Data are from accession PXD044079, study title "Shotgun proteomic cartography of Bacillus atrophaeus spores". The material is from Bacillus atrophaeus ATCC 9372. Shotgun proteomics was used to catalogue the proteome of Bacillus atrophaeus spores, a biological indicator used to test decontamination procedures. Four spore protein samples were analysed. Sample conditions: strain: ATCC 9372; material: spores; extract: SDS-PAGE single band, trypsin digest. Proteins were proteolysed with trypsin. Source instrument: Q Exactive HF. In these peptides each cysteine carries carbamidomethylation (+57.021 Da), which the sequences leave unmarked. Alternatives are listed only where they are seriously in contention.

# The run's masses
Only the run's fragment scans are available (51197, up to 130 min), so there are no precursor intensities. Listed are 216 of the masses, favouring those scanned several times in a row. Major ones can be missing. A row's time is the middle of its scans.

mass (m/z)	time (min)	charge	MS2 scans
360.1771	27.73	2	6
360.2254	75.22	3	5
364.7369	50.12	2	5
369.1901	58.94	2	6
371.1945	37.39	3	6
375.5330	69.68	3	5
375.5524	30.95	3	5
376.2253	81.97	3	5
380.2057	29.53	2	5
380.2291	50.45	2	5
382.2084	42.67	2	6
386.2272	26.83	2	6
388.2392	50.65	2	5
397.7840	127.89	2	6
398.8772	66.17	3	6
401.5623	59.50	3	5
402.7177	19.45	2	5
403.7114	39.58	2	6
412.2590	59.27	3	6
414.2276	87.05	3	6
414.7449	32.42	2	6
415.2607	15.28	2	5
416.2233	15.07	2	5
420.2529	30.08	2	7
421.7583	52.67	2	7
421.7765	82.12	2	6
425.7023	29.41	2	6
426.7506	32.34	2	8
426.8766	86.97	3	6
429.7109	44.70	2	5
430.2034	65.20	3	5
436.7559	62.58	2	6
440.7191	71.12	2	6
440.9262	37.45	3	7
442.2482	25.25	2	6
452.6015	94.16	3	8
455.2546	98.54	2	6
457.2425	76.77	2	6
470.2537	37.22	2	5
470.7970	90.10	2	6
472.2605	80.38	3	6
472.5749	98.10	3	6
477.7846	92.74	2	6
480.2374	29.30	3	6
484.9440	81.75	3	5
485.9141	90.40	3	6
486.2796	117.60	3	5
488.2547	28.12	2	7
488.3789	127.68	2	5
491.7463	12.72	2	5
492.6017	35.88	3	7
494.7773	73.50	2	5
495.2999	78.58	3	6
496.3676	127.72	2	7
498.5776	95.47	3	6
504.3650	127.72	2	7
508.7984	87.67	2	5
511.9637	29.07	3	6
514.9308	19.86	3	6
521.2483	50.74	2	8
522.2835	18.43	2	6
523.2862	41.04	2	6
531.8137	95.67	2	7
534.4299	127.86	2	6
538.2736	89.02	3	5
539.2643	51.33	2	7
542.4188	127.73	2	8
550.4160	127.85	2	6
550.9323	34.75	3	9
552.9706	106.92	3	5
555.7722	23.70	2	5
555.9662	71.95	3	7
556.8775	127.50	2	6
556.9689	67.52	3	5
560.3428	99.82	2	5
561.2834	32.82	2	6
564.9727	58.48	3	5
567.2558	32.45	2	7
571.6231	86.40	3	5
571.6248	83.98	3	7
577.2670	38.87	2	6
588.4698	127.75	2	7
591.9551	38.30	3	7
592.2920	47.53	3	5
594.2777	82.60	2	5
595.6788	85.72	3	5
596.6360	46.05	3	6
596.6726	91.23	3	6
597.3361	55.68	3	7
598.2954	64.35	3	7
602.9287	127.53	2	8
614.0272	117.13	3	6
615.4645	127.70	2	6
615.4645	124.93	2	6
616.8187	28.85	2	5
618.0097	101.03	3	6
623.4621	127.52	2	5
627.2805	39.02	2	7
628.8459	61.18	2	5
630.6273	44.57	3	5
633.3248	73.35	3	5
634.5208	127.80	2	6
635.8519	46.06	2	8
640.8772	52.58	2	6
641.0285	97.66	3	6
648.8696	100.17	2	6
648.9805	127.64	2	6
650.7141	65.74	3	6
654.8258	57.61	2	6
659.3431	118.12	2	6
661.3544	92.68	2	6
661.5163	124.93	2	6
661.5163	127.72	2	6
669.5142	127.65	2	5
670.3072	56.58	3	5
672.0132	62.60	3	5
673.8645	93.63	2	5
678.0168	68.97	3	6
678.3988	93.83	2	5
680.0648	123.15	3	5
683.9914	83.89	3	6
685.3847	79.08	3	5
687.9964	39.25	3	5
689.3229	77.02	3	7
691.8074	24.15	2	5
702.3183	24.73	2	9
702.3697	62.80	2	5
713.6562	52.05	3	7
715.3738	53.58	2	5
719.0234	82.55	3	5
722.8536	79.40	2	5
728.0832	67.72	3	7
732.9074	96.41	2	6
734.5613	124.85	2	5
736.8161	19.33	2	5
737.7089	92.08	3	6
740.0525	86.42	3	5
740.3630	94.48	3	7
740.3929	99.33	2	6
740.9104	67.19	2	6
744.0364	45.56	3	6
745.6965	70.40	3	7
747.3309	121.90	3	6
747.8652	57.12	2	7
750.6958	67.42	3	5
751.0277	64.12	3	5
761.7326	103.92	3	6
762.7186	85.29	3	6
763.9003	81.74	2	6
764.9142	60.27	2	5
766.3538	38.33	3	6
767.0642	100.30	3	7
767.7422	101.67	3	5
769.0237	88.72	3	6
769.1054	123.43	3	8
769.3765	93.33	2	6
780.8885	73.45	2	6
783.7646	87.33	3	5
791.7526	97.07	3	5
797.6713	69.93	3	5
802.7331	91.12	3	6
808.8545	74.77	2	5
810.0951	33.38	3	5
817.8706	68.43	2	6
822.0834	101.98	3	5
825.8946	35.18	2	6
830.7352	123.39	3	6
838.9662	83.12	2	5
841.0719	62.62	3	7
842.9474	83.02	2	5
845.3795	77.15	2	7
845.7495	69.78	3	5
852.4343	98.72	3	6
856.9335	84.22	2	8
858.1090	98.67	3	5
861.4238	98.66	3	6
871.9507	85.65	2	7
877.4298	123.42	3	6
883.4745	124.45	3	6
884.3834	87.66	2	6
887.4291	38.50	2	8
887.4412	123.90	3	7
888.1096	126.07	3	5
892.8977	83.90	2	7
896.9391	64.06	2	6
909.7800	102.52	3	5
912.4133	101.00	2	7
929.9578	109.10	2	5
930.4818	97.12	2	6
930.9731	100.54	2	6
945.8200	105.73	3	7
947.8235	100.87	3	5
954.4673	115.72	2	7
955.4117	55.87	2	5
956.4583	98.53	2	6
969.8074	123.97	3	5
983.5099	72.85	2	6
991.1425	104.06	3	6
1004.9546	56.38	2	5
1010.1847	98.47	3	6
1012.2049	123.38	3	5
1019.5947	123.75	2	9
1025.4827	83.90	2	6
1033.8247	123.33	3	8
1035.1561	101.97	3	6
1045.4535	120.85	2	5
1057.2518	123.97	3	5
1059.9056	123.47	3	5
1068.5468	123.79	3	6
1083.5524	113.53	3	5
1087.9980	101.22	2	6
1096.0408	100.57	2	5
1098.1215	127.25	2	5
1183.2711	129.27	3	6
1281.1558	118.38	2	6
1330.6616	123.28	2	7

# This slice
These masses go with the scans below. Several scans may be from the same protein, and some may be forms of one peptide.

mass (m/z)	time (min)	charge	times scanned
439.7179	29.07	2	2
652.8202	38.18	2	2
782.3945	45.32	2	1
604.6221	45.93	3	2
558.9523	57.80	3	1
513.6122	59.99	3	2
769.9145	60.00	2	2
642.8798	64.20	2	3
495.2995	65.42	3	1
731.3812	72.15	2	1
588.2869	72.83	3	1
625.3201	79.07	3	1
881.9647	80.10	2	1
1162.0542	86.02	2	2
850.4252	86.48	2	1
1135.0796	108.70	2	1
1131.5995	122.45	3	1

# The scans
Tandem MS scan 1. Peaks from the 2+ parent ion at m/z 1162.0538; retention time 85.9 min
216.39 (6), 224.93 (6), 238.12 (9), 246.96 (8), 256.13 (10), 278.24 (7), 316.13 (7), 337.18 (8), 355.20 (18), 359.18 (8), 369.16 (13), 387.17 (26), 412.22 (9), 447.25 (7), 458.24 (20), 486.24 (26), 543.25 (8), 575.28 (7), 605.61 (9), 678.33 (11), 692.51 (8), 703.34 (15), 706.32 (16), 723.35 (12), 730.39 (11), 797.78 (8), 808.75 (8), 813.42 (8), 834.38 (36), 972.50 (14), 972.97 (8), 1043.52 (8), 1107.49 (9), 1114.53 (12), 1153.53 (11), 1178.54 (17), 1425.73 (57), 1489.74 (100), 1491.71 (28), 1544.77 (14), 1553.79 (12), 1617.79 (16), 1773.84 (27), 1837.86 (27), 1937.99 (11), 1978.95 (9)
Best match: MPSAVGYQPTLATEM[Oxidation]GQLQER
Confidence: probable
Assigned peaks: 238.12: internal PSA-H2O, 256.13: internal PSA, 316.13: b(3), 355.20: internal PSAV, 359.18: a(4), 369.16: b(4)-H2O, 387.17: b(4), 412.22: internal PSAVG, 458.24: a(5), 486.24: b(5), 543.25: b(6), 575.28: internal PSAVGY, 678.33: a(7), 706.32: b(7), 730.39: y(6), 813.42: y(7)-CH4SO, 834.38: b(8), 1107.49: y(9), 1153.53: precursor-NH3(2+), 1178.54: y(10), 1425.73: y(13)-CH4SO, 1489.74: y(13), 1553.79: y(14)-CH4SO, 1617.79: y(14), 1837.86: y(16)

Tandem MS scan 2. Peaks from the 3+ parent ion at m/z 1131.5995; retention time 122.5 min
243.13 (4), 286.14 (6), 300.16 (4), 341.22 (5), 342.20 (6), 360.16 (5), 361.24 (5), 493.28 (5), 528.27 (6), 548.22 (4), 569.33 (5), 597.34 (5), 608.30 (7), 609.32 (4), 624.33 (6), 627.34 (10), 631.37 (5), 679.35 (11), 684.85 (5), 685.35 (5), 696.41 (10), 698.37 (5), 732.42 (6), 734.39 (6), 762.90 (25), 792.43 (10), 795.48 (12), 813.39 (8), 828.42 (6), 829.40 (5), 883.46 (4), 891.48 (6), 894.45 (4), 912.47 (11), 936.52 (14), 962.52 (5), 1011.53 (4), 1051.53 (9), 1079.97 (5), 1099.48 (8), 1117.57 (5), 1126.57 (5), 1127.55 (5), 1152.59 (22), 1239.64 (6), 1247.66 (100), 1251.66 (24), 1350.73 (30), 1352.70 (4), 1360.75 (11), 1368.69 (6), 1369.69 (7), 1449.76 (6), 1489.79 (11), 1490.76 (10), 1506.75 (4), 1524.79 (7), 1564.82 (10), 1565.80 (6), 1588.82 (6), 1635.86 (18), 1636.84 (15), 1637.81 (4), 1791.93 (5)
Best match: no confident match

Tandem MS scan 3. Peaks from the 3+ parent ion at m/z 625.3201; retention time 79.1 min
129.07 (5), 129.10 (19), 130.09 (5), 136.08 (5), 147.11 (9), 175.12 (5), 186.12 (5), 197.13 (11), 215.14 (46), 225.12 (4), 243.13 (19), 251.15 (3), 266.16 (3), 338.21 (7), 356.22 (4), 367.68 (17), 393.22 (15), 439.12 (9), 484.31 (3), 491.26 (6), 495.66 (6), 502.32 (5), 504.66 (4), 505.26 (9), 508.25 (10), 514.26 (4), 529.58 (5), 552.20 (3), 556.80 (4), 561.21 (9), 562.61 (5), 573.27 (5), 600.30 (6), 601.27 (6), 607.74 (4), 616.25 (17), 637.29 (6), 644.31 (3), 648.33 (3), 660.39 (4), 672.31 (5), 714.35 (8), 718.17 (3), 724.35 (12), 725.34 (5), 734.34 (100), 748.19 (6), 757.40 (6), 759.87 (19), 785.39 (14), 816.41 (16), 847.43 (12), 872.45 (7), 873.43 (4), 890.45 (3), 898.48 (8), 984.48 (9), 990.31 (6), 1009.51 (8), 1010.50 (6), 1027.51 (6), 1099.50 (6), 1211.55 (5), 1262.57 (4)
Best match: EILAGKYDHLPEDAFR
Confidence: confident
Assigned peaks: 129.07: internal AG, 136.08: Y immonium, 175.12: y(1), 186.12: internal GK, 215.14: a(2), 225.12: b(2)-H2O, 243.13: b(2), 251.15: internal HL, 338.21: b(3)-H2O, 356.22: b(3), 367.68: y(6)(2+), 393.22: y(3), 505.26: b(9)-H2O(2+), 508.25: y(4), 514.26: b(9)(2+), 637.29: y(5), 724.35: y(12)(2+), 734.34: y(6), 759.87: y(13)(2+), 816.41: y(14)(2+), 847.43: y(7), 872.45: b(8)-H2O, 873.43: b(8)-NH3, 890.45: b(8), 984.48: y(8), 1009.51: b(9)-H2O, 1010.50: b(9)-NH3, 1027.51: b(9), 1099.50: y(9), 1262.57: y(10)

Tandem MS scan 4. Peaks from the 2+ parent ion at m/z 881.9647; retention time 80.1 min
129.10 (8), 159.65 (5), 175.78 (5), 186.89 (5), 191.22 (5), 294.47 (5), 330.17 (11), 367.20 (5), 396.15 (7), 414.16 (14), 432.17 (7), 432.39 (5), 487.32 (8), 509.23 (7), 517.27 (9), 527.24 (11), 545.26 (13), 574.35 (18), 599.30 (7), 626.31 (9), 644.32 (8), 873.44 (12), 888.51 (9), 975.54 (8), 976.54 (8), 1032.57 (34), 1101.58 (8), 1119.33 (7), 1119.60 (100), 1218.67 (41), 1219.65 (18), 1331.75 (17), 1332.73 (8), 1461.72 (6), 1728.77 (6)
Best match: AGSSELVSGSSQVSGGLLK
Confidence: probable
Assigned peaks: 129.10: y(1)-H2O, 330.17: internal SEL, 414.16: b(5)-H2O, 432.17: b(5), 487.32: y(5), 527.24: b(6)-H2O, 545.26: b(6), 574.35: y(6), 626.31: b(7)-H2O, 644.32: b(7), 873.44: precursor-NH3(2+), 888.51: y(9), 975.54: y(10), 976.54: y(10)+i, 1032.57: y(11), 1101.58: y(12)-H2O, 1119.60: y(12), 1218.67: y(13), 1331.75: y(14)

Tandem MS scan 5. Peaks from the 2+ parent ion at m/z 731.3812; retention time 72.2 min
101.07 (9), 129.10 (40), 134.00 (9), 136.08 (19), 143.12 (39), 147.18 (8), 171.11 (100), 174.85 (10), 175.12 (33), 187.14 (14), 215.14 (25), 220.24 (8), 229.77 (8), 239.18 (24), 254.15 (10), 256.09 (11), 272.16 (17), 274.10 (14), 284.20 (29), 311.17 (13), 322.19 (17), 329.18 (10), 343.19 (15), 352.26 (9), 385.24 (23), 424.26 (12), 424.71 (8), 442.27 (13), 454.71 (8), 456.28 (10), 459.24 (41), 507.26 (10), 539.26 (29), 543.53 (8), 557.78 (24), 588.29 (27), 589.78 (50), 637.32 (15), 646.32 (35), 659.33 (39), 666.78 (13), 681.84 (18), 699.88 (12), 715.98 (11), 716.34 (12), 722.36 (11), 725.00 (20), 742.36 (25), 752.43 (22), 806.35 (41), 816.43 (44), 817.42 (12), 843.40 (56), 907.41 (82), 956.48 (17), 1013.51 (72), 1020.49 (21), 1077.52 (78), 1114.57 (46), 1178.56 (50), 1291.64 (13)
Best match: VALTGLTM[Oxidation]AEHFR
Confidence: confident
Assigned peaks: 143.12: a(2), 171.11: b(2), 175.12: y(1), 187.14: internal LT-CO, 215.14: internal LT, 272.16: internal LTG, 284.20: b(3), 322.19: y(2), 343.19: internal ALTG, 385.24: b(4), 424.26: b(5)-H2O, 442.27: b(5), 459.24: y(3), 507.26: y(9)-CH4SO(2+), 539.26: y(9)(2+), 557.78: y(10)-CH4SO(2+), 588.29: y(4), 589.78: y(10)(2+), 637.32: y(11)-H2O(2+), 646.32: y(11)(2+), 659.33: y(5), 681.84: y(12)(2+), 742.36: y(6)-CH4SO, 806.35: y(6), 843.40: y(7)-CH4SO, 907.41: y(7), 1013.51: y(9)-CH4SO, 1020.49: y(8), 1077.52: y(9), 1114.57: y(10)-CH4SO, 1178.56: y(10), 1291.64: y(11)

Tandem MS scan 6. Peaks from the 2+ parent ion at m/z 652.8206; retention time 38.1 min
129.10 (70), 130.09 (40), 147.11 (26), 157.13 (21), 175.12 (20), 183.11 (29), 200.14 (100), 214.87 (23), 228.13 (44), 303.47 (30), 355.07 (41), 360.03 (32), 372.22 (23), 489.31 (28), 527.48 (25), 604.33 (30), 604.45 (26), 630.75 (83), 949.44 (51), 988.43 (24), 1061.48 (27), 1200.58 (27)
Best match: NLQDTETEVQK
Confidence: probable
Assigned peaks: 129.10: y(1)-H2O, 130.09: y(1)-NH3, 147.11: y(1), 200.14: a(2), 228.13: b(2), 604.33: y(5), 949.44: y(8)

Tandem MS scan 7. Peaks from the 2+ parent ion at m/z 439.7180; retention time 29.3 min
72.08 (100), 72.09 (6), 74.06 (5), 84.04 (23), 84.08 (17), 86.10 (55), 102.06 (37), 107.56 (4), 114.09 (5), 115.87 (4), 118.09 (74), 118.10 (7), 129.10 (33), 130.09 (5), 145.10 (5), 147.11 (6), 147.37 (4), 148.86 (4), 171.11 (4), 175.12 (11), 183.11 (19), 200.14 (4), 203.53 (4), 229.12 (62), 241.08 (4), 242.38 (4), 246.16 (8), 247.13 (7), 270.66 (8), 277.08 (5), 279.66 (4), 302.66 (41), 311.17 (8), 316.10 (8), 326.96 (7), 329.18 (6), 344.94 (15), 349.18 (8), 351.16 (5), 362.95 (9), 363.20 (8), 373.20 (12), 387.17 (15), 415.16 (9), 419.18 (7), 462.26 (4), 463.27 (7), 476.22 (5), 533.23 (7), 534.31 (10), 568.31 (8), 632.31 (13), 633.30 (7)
Best match: AKEM[Oxidation]GVEV
Confidence: confident
Assigned peaks: 72.08: V immonium, 84.04: E-H2O immonium, 84.08: K-NH3 immonium, 102.06: E immonium, 118.09: y(1), 183.11: b(2)-NH3, 200.14: b(2), 229.12: y(2)-H2O, 247.13: y(2), 277.08: internal EM[Oxidation], 311.17: b(3)-H2O, 329.18: b(3), 476.22: b(4), 533.23: b(5), 568.31: b(6)-CH4SO, 632.31: b(6)

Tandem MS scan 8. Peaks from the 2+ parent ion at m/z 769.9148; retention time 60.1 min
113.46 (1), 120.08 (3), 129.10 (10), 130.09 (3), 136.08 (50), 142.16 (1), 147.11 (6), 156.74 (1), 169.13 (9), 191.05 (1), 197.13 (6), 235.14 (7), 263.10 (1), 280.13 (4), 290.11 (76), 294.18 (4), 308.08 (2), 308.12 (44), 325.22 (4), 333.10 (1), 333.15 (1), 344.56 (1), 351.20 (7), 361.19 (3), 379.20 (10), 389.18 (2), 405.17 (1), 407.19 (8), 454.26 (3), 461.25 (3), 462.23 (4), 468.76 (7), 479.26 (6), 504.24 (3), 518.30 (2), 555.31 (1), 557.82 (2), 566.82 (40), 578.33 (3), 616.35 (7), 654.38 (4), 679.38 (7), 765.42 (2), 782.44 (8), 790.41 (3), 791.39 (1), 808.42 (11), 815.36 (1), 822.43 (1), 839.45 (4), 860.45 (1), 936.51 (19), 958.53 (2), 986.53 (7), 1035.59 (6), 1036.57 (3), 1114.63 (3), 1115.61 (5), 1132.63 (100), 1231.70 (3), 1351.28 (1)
Best match: GSYVPVKETVQGFK
Confidence: confident
Assigned peaks: 120.08: F immonium, 129.10: y(1)-H2O, 130.09: y(1)-NH3, 136.08: Y immonium, 147.11: y(1), 169.13: internal VP-CO, 197.13: internal VP, 280.13: a(3), 290.11: b(3)-H2O, 294.18: y(2), 308.12: b(3), 325.22: internal PVK, 351.20: y(3), 379.20: a(4), 389.18: b(4)-H2O, 407.19: b(4), 462.23: y(4)-NH3, 468.76: y(8)(2+), 479.26: y(4), 504.24: b(5), 518.30: y(9)(2+), 557.82: y(10)-H2O(2+), 566.82: y(10)(2+), 578.33: y(5), 616.35: y(11)(2+), 654.38: internal PVKETV, 679.38: y(6), 790.41: y(7)-H2O, 791.39: y(7)-NH3, 808.42: y(7), 860.45: b(8), 936.51: y(8), 1035.59: y(9), 1114.63: y(10)-H2O, 1115.61: y(10)-NH3, 1132.63: y(10), 1231.70: y(11)

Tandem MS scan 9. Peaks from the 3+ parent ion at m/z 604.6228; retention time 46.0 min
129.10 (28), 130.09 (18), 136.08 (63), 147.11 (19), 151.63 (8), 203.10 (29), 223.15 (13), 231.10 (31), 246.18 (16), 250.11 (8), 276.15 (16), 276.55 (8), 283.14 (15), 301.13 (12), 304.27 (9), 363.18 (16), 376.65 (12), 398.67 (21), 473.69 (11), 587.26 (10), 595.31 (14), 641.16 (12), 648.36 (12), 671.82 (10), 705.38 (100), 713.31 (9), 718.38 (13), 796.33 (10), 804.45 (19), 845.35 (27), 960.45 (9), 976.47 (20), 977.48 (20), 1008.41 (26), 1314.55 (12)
Best match: YHTNAGSNYVGATISEK
Confidence: confident
Assigned peaks: 129.10: y(1)-H2O, 130.09: y(1)-NH3, 136.08: Y immonium, 147.11: y(1), 276.15: y(2), 301.13: b(2), 363.18: y(3), 587.26: b(5), 648.36: y(6), 705.38: y(7), 804.45: y(8), 845.35: b(8), 1008.41: b(9)

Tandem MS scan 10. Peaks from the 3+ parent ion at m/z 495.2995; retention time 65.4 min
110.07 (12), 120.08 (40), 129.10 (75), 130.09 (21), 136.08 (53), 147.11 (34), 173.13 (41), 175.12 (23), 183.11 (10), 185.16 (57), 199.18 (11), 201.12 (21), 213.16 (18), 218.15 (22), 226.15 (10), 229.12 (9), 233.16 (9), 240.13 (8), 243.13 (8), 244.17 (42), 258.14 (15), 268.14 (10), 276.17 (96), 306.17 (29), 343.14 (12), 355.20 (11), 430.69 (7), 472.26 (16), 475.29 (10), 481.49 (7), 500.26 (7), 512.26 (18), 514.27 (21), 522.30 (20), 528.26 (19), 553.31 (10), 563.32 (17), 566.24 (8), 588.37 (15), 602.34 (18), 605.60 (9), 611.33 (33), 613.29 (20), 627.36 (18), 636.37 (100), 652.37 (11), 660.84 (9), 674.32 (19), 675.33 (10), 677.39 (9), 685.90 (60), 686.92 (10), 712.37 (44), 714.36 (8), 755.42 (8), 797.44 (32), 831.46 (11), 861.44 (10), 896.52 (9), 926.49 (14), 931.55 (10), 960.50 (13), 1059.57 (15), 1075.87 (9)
Best match: LVGRIEEVIEKAK
Confidence: confident
Assigned peaks: 129.10: y(1)-H2O, 130.09: y(1)-NH3, 147.11: y(1), 185.16: a(2), 201.12: y(2)-NH3, 213.16: b(2), 218.15: y(2), 475.29: y(4), 588.37: y(5), 627.36: y(11)-H2O(2+), 636.37: y(11)(2+), 677.39: y(12)-NH3(2+), 685.90: y(12)(2+), 797.44: b(7), 896.52: b(8)

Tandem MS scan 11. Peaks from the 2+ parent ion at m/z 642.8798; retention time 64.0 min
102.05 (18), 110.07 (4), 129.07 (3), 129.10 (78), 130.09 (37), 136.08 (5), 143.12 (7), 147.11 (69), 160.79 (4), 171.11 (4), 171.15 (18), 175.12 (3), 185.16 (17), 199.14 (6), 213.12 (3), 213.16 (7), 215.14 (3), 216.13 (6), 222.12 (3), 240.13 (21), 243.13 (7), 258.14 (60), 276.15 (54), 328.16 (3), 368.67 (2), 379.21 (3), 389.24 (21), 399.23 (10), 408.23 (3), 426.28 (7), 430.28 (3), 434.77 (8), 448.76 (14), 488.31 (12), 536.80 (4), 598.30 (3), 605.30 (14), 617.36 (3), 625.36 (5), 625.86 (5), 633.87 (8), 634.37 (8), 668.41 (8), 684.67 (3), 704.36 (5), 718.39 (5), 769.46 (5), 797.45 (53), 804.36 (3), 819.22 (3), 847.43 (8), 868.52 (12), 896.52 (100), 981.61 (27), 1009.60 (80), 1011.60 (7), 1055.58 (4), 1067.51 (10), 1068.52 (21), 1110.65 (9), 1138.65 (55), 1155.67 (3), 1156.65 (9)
Compared with scan 10, the neutral mass is about 199.13 Da lighter. Shared peaks include that scan's b(2), b(7), b(8) and y(1). Shifted by that mass, divided by the ion's charge: that scan's y(4) to 276.15 (y(2) here), y(5) to 389.24 (y(3) here), y(11)(2+) to 536.80 (y(9)(2+) here).
Best match: LVGRIEEVIEK
Confidence: confident
Assigned peaks: 102.05: E immonium, 129.10: y(1)-H2O, 130.09: y(1)-NH3, 147.11: y(1), 185.16: a(2), 213.16: b(2), 215.14: internal IE-CO, 243.13: internal IE, 258.14: y(2)-H2O, 276.15: y(2), 389.24: y(3), 399.23: b(7)(2+), 426.28: b(4), 448.76: b(8)(2+), 488.31: y(4), 536.80: y(9)(2+), 617.36: y(5), 633.87: precursor-H2O(2+), 634.37: precursor-NH3(2+), 668.41: b(6), 769.46: a(7), 797.45: b(7), 868.52: a(8), 896.52: b(8), 981.61: a(9), 1009.60: b(9), 1055.58: y(9)-NH3, 1110.65: a(10), 1138.65: b(10)

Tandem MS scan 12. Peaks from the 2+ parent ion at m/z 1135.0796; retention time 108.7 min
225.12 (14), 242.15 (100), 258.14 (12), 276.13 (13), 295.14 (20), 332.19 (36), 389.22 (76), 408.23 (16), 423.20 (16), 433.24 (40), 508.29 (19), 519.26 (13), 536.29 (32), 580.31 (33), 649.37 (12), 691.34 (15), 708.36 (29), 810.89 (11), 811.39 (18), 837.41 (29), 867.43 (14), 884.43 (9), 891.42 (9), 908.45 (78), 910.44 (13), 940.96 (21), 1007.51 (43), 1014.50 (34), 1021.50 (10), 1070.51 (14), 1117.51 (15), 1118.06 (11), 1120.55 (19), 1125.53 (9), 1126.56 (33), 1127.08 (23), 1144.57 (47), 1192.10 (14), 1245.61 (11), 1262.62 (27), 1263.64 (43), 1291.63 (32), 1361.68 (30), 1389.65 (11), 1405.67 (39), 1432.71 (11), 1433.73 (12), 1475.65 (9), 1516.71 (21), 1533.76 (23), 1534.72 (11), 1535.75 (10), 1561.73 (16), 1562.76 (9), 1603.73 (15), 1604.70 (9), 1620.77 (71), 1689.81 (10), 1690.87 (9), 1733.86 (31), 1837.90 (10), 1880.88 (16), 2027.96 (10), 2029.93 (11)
Best match: IQFFLSQNFHVAEQFTGQK
Confidence: confident
Assigned peaks: 225.12: b(2)-NH3, 242.15: b(2), 258.14: y(2)-NH3, 276.13: internal QF, 295.14: internal FF, 332.19: y(3), 389.22: b(3), 408.23: internal FFL, 423.20: internal QFF, 433.24: y(4), 508.29: a(4), 519.26: b(4)-NH3, 536.29: b(4), 580.31: y(5), 649.37: b(5), 691.34: y(6)-NH3, 708.36: y(6), 810.89: y(14)(2+), 837.41: y(7), 867.43: y(15)(2+), 891.42: y(8)-NH3, 908.45: y(8), 910.44: b(15)-NH3(2+), 940.96: y(16)(2+), 1007.51: y(9), 1014.50: y(17)(2+), 1126.56: precursor-NH3(2+), 1144.57: y(10), 1245.61: b(10)-NH3, 1262.62: b(10), 1291.63: y(11), 1361.68: b(11), 1405.67: y(12), 1516.71: y(13)-NH3, 1533.76: y(13), 1603.73: y(14)-NH3, 1620.77: y(14), 1689.81: b(14), 1733.86: y(15), 2027.96: y(17)

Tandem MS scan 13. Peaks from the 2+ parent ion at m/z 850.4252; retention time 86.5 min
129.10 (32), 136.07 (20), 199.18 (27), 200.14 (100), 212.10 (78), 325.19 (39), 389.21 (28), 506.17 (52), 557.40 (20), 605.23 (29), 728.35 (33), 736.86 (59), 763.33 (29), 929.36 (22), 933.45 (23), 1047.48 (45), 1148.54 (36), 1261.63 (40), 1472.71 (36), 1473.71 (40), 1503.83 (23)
Best match: NIPNLTNGLNEMNQK
Confidence: confident
Assigned peaks: 129.10: y(1)-H2O, 200.14: a(2), 212.10: internal PN, 325.19: b(3), 389.21: y(3), 728.35: y(13)-NH3(2+), 736.86: y(13)(2+), 763.33: y(6), 933.45: y(8), 1047.48: y(9), 1148.54: y(10), 1261.63: y(11), 1472.71: y(13), 1473.71: y(13)+i

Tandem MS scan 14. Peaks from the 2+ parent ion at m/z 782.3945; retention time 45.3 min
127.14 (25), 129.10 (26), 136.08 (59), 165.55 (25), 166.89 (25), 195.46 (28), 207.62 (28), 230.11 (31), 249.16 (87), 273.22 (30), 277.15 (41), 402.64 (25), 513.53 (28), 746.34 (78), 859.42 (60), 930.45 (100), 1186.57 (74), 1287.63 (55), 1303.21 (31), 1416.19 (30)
Best match: LYTGAQAINENQNK
Confidence: probable
Assigned peaks: 129.10: y(1)-H2O, 136.08: Y immonium, 230.11: internal TGA, 249.16: a(2), 277.15: b(2), 746.34: y(6), 859.42: y(7), 930.45: y(8), 1186.57: y(11), 1287.63: y(12)

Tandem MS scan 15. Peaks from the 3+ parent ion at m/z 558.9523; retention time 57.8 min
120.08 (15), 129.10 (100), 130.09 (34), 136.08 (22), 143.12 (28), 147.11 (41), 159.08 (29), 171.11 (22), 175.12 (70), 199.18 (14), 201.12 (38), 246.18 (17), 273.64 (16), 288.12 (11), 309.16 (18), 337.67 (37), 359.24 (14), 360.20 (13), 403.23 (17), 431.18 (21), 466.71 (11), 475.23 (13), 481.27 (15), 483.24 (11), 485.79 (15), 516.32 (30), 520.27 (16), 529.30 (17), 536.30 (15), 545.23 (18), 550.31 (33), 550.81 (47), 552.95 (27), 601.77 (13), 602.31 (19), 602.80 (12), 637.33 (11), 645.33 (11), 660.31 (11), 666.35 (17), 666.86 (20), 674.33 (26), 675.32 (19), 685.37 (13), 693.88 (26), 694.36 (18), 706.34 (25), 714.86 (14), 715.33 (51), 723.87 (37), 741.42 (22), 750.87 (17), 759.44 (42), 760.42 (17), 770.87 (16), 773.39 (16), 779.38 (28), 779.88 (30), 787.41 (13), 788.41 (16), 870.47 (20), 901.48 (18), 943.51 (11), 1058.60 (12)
Best match: TGELSDGLKQGLDGQR isolated at M+1
Confidence: confident
Assigned peaks: 159.08: b(2), 175.12: y(1), 288.12: b(3), 360.20: y(3), 475.23: y(4), 536.30: y(10)(2+), 552.95: precursor-NH3(3+), 637.33: y(12)(2+), 645.33: y(6), 685.37: y(13)-NH3(2+), 693.88: y(13)(2+), 773.39: y(7), 901.48: b(9)

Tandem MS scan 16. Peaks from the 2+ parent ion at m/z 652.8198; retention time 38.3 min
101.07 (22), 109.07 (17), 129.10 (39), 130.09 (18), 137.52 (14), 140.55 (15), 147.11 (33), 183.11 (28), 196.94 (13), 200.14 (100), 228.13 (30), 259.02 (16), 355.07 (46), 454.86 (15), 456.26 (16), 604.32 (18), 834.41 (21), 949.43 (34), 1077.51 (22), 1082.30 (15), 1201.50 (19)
Same precursor as scan 6 and at about the same time. Shared peaks include scan 6's b(2), y(1) and y(5).
Best match: NLQDTETEVQK
Confidence: probable
Assigned peaks: 101.07: Q immonium, 129.10: y(1)-H2O, 130.09: y(1)-NH3, 147.11: y(1), 200.14: a(2), 228.13: b(2), 604.32: y(5), 834.41: y(7), 1077.51: y(9)

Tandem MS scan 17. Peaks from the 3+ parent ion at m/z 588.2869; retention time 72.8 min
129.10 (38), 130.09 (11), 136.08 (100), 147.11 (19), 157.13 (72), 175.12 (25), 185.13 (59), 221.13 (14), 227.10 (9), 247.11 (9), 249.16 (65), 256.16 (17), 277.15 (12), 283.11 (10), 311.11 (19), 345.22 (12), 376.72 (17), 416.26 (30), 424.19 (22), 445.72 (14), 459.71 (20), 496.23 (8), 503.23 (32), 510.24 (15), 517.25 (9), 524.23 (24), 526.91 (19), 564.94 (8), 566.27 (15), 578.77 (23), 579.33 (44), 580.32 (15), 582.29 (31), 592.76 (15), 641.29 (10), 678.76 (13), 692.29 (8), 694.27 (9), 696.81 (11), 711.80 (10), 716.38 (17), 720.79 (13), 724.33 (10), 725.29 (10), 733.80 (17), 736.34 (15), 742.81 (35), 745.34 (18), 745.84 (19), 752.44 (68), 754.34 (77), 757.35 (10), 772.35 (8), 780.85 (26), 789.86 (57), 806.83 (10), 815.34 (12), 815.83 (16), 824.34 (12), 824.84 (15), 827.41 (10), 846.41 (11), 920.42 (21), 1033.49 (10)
Best match: ALAPEIVGEEHYAVAR and a calcium ion in place of two protons (+37.947 Da), position not fixed by the fragments
Confidence: probable
Assigned peaks: 136.08: Y immonium, 157.13: a(2), 175.12: y(1), 185.13: b(2), 227.10: internal PE, 256.16: b(3), 345.22: y(3), 416.26: y(4), 503.23: y(13)(3+), 526.91: y(14)(3+), 582.29: precursor-H2O(3+), 592.76: b(11)(2+), 641.29: y(11)(2+), 696.81: y(12)-H2O(2+), 716.38: y(6), 745.34: y(13)-H2O(2+), 745.84: y(13)-NH3(2+), 754.34: y(13)(2+), 780.85: y(14)-H2O(2+), 789.86: y(14)(2+), 827.41: y(7)-H2O, 846.41: y(15)(2+)

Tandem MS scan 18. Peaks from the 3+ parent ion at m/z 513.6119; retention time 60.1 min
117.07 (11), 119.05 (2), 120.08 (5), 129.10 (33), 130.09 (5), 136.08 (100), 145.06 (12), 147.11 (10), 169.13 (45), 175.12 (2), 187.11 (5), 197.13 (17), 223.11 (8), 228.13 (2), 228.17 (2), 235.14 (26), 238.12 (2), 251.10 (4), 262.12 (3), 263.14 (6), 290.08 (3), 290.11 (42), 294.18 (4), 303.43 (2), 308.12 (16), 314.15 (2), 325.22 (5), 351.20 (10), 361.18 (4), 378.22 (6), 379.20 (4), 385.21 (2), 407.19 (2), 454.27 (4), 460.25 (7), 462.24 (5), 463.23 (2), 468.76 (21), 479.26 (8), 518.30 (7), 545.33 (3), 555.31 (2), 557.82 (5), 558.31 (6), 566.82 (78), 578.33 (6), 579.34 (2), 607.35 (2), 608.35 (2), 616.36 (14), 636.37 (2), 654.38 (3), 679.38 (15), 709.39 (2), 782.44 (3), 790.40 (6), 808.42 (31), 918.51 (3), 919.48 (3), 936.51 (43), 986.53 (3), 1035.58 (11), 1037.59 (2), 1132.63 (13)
The same neutral mass as scan 8, at another charge and at about the same time. The peaks in common include scan 8's y(7), y(8), y(8)(2+), y(9), y(9)(2+), y(10), y(10)(2+) and y(11)(2+).
Best match: GSYVPVKETVQGFK
Confidence: confident
Assigned peaks: 117.07: a(2), 120.08: F immonium, 129.10: y(1)-H2O, 130.09: y(1)-NH3, 136.08: Y immonium, 145.06: b(2), 147.11: y(1), 169.13: internal VP-CO, 197.13: internal VP, 223.11: internal SY-CO, 228.13: internal VQ, 228.17: internal VK, 235.14: internal YV-CO, 251.10: internal SY, 263.14: internal YV, 290.11: b(3)-H2O, 294.18: y(2), 308.12: b(3), 325.22: internal PVK, 351.20: y(3), 379.20: a(4), 407.19: b(4), 454.27: internal PVKE, 460.25: y(8)-NH3(2+), 462.24: y(4)-NH3, 468.76: y(8)(2+), 479.26: y(4), 518.30: y(9)(2+), 555.31: internal PVKET, 557.82: y(10)-H2O(2+), 558.31: y(10)-NH3(2+), 566.82: y(10)(2+), 578.33: y(5), 607.35: y(11)-H2O(2+), 616.36: y(11)(2+), 654.38: internal PVKETV, 679.38: y(6), 790.40: y(7)-H2O, 808.42: y(7), 918.51: y(8)-H2O, 919.48: y(8)-NH3, 936.51: y(8), 1035.58: y(9), 1132.63: y(10)

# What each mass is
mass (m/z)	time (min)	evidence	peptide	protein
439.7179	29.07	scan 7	AKEM[Oxidation]GVEV	atpD
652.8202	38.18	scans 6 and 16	NLQDTETEVQK	Methyl-accepting protein (A0ABM5LUT3)
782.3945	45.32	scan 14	LYTGAQAINENQNK	Methyl-accepting protein (A0ABM5LUT3)
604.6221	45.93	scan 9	YHTNAGSNYVGATISEK	Methyl-accepting protein (A0ABM5LUT3)
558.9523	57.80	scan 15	TGELSDGLKQGLDGQR isolated at M+1	Methyl-accepting protein (A0ABM5LUT3)
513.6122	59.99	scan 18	GSYVPVKETVQGFK	atpD
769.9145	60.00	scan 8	GSYVPVKETVQGFK	atpD
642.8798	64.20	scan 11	LVGRIEEVIEK	atpD
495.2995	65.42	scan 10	LVGRIEEVIEKAK	atpD
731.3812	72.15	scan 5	VALTGLTM[Oxidation]AEHFR	atpD
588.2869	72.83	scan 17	ALAPEIVGEEHYAVAR plus a calcium ion in place of two protons (+37.947 Da), site not determined	atpD
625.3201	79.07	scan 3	EILAGKYDHLPEDAFR	atpD
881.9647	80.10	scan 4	AGSSELVSGSSQVSGGLLK	Methyl-accepting protein (A0ABM5LUT3)
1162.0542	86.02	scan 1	MPSAVGYQPTLATEM[Oxidation]GQLQER	atpD
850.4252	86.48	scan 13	NIPNLTNGLNEMNQK	Methyl-accepting protein (A0ABM5LUT3)
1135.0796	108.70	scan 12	IQFFLSQNFHVAEQFTGQK	atpD
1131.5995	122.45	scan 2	not assigned	-

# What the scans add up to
- Scans 1, 3, 5, 7, 8, 10, 11, 12, 17 and 18: 9 peptides of ATP synthase subunit beta (atpD, A0ABM5M1Y4). These scans cover residues 228-240, 271-291, 353-368 and 406-473 of its 473 residues.
- Scans 4, 6, 9, 13, 14, 15 and 16: 6 peptides of Methyl-accepting protein (BATR1942_02705, A0ABM5LUT3). These scans cover residues 132-148, 264-279, 284-298, 327-337, 454-467 and 484-502 of its 775 residues.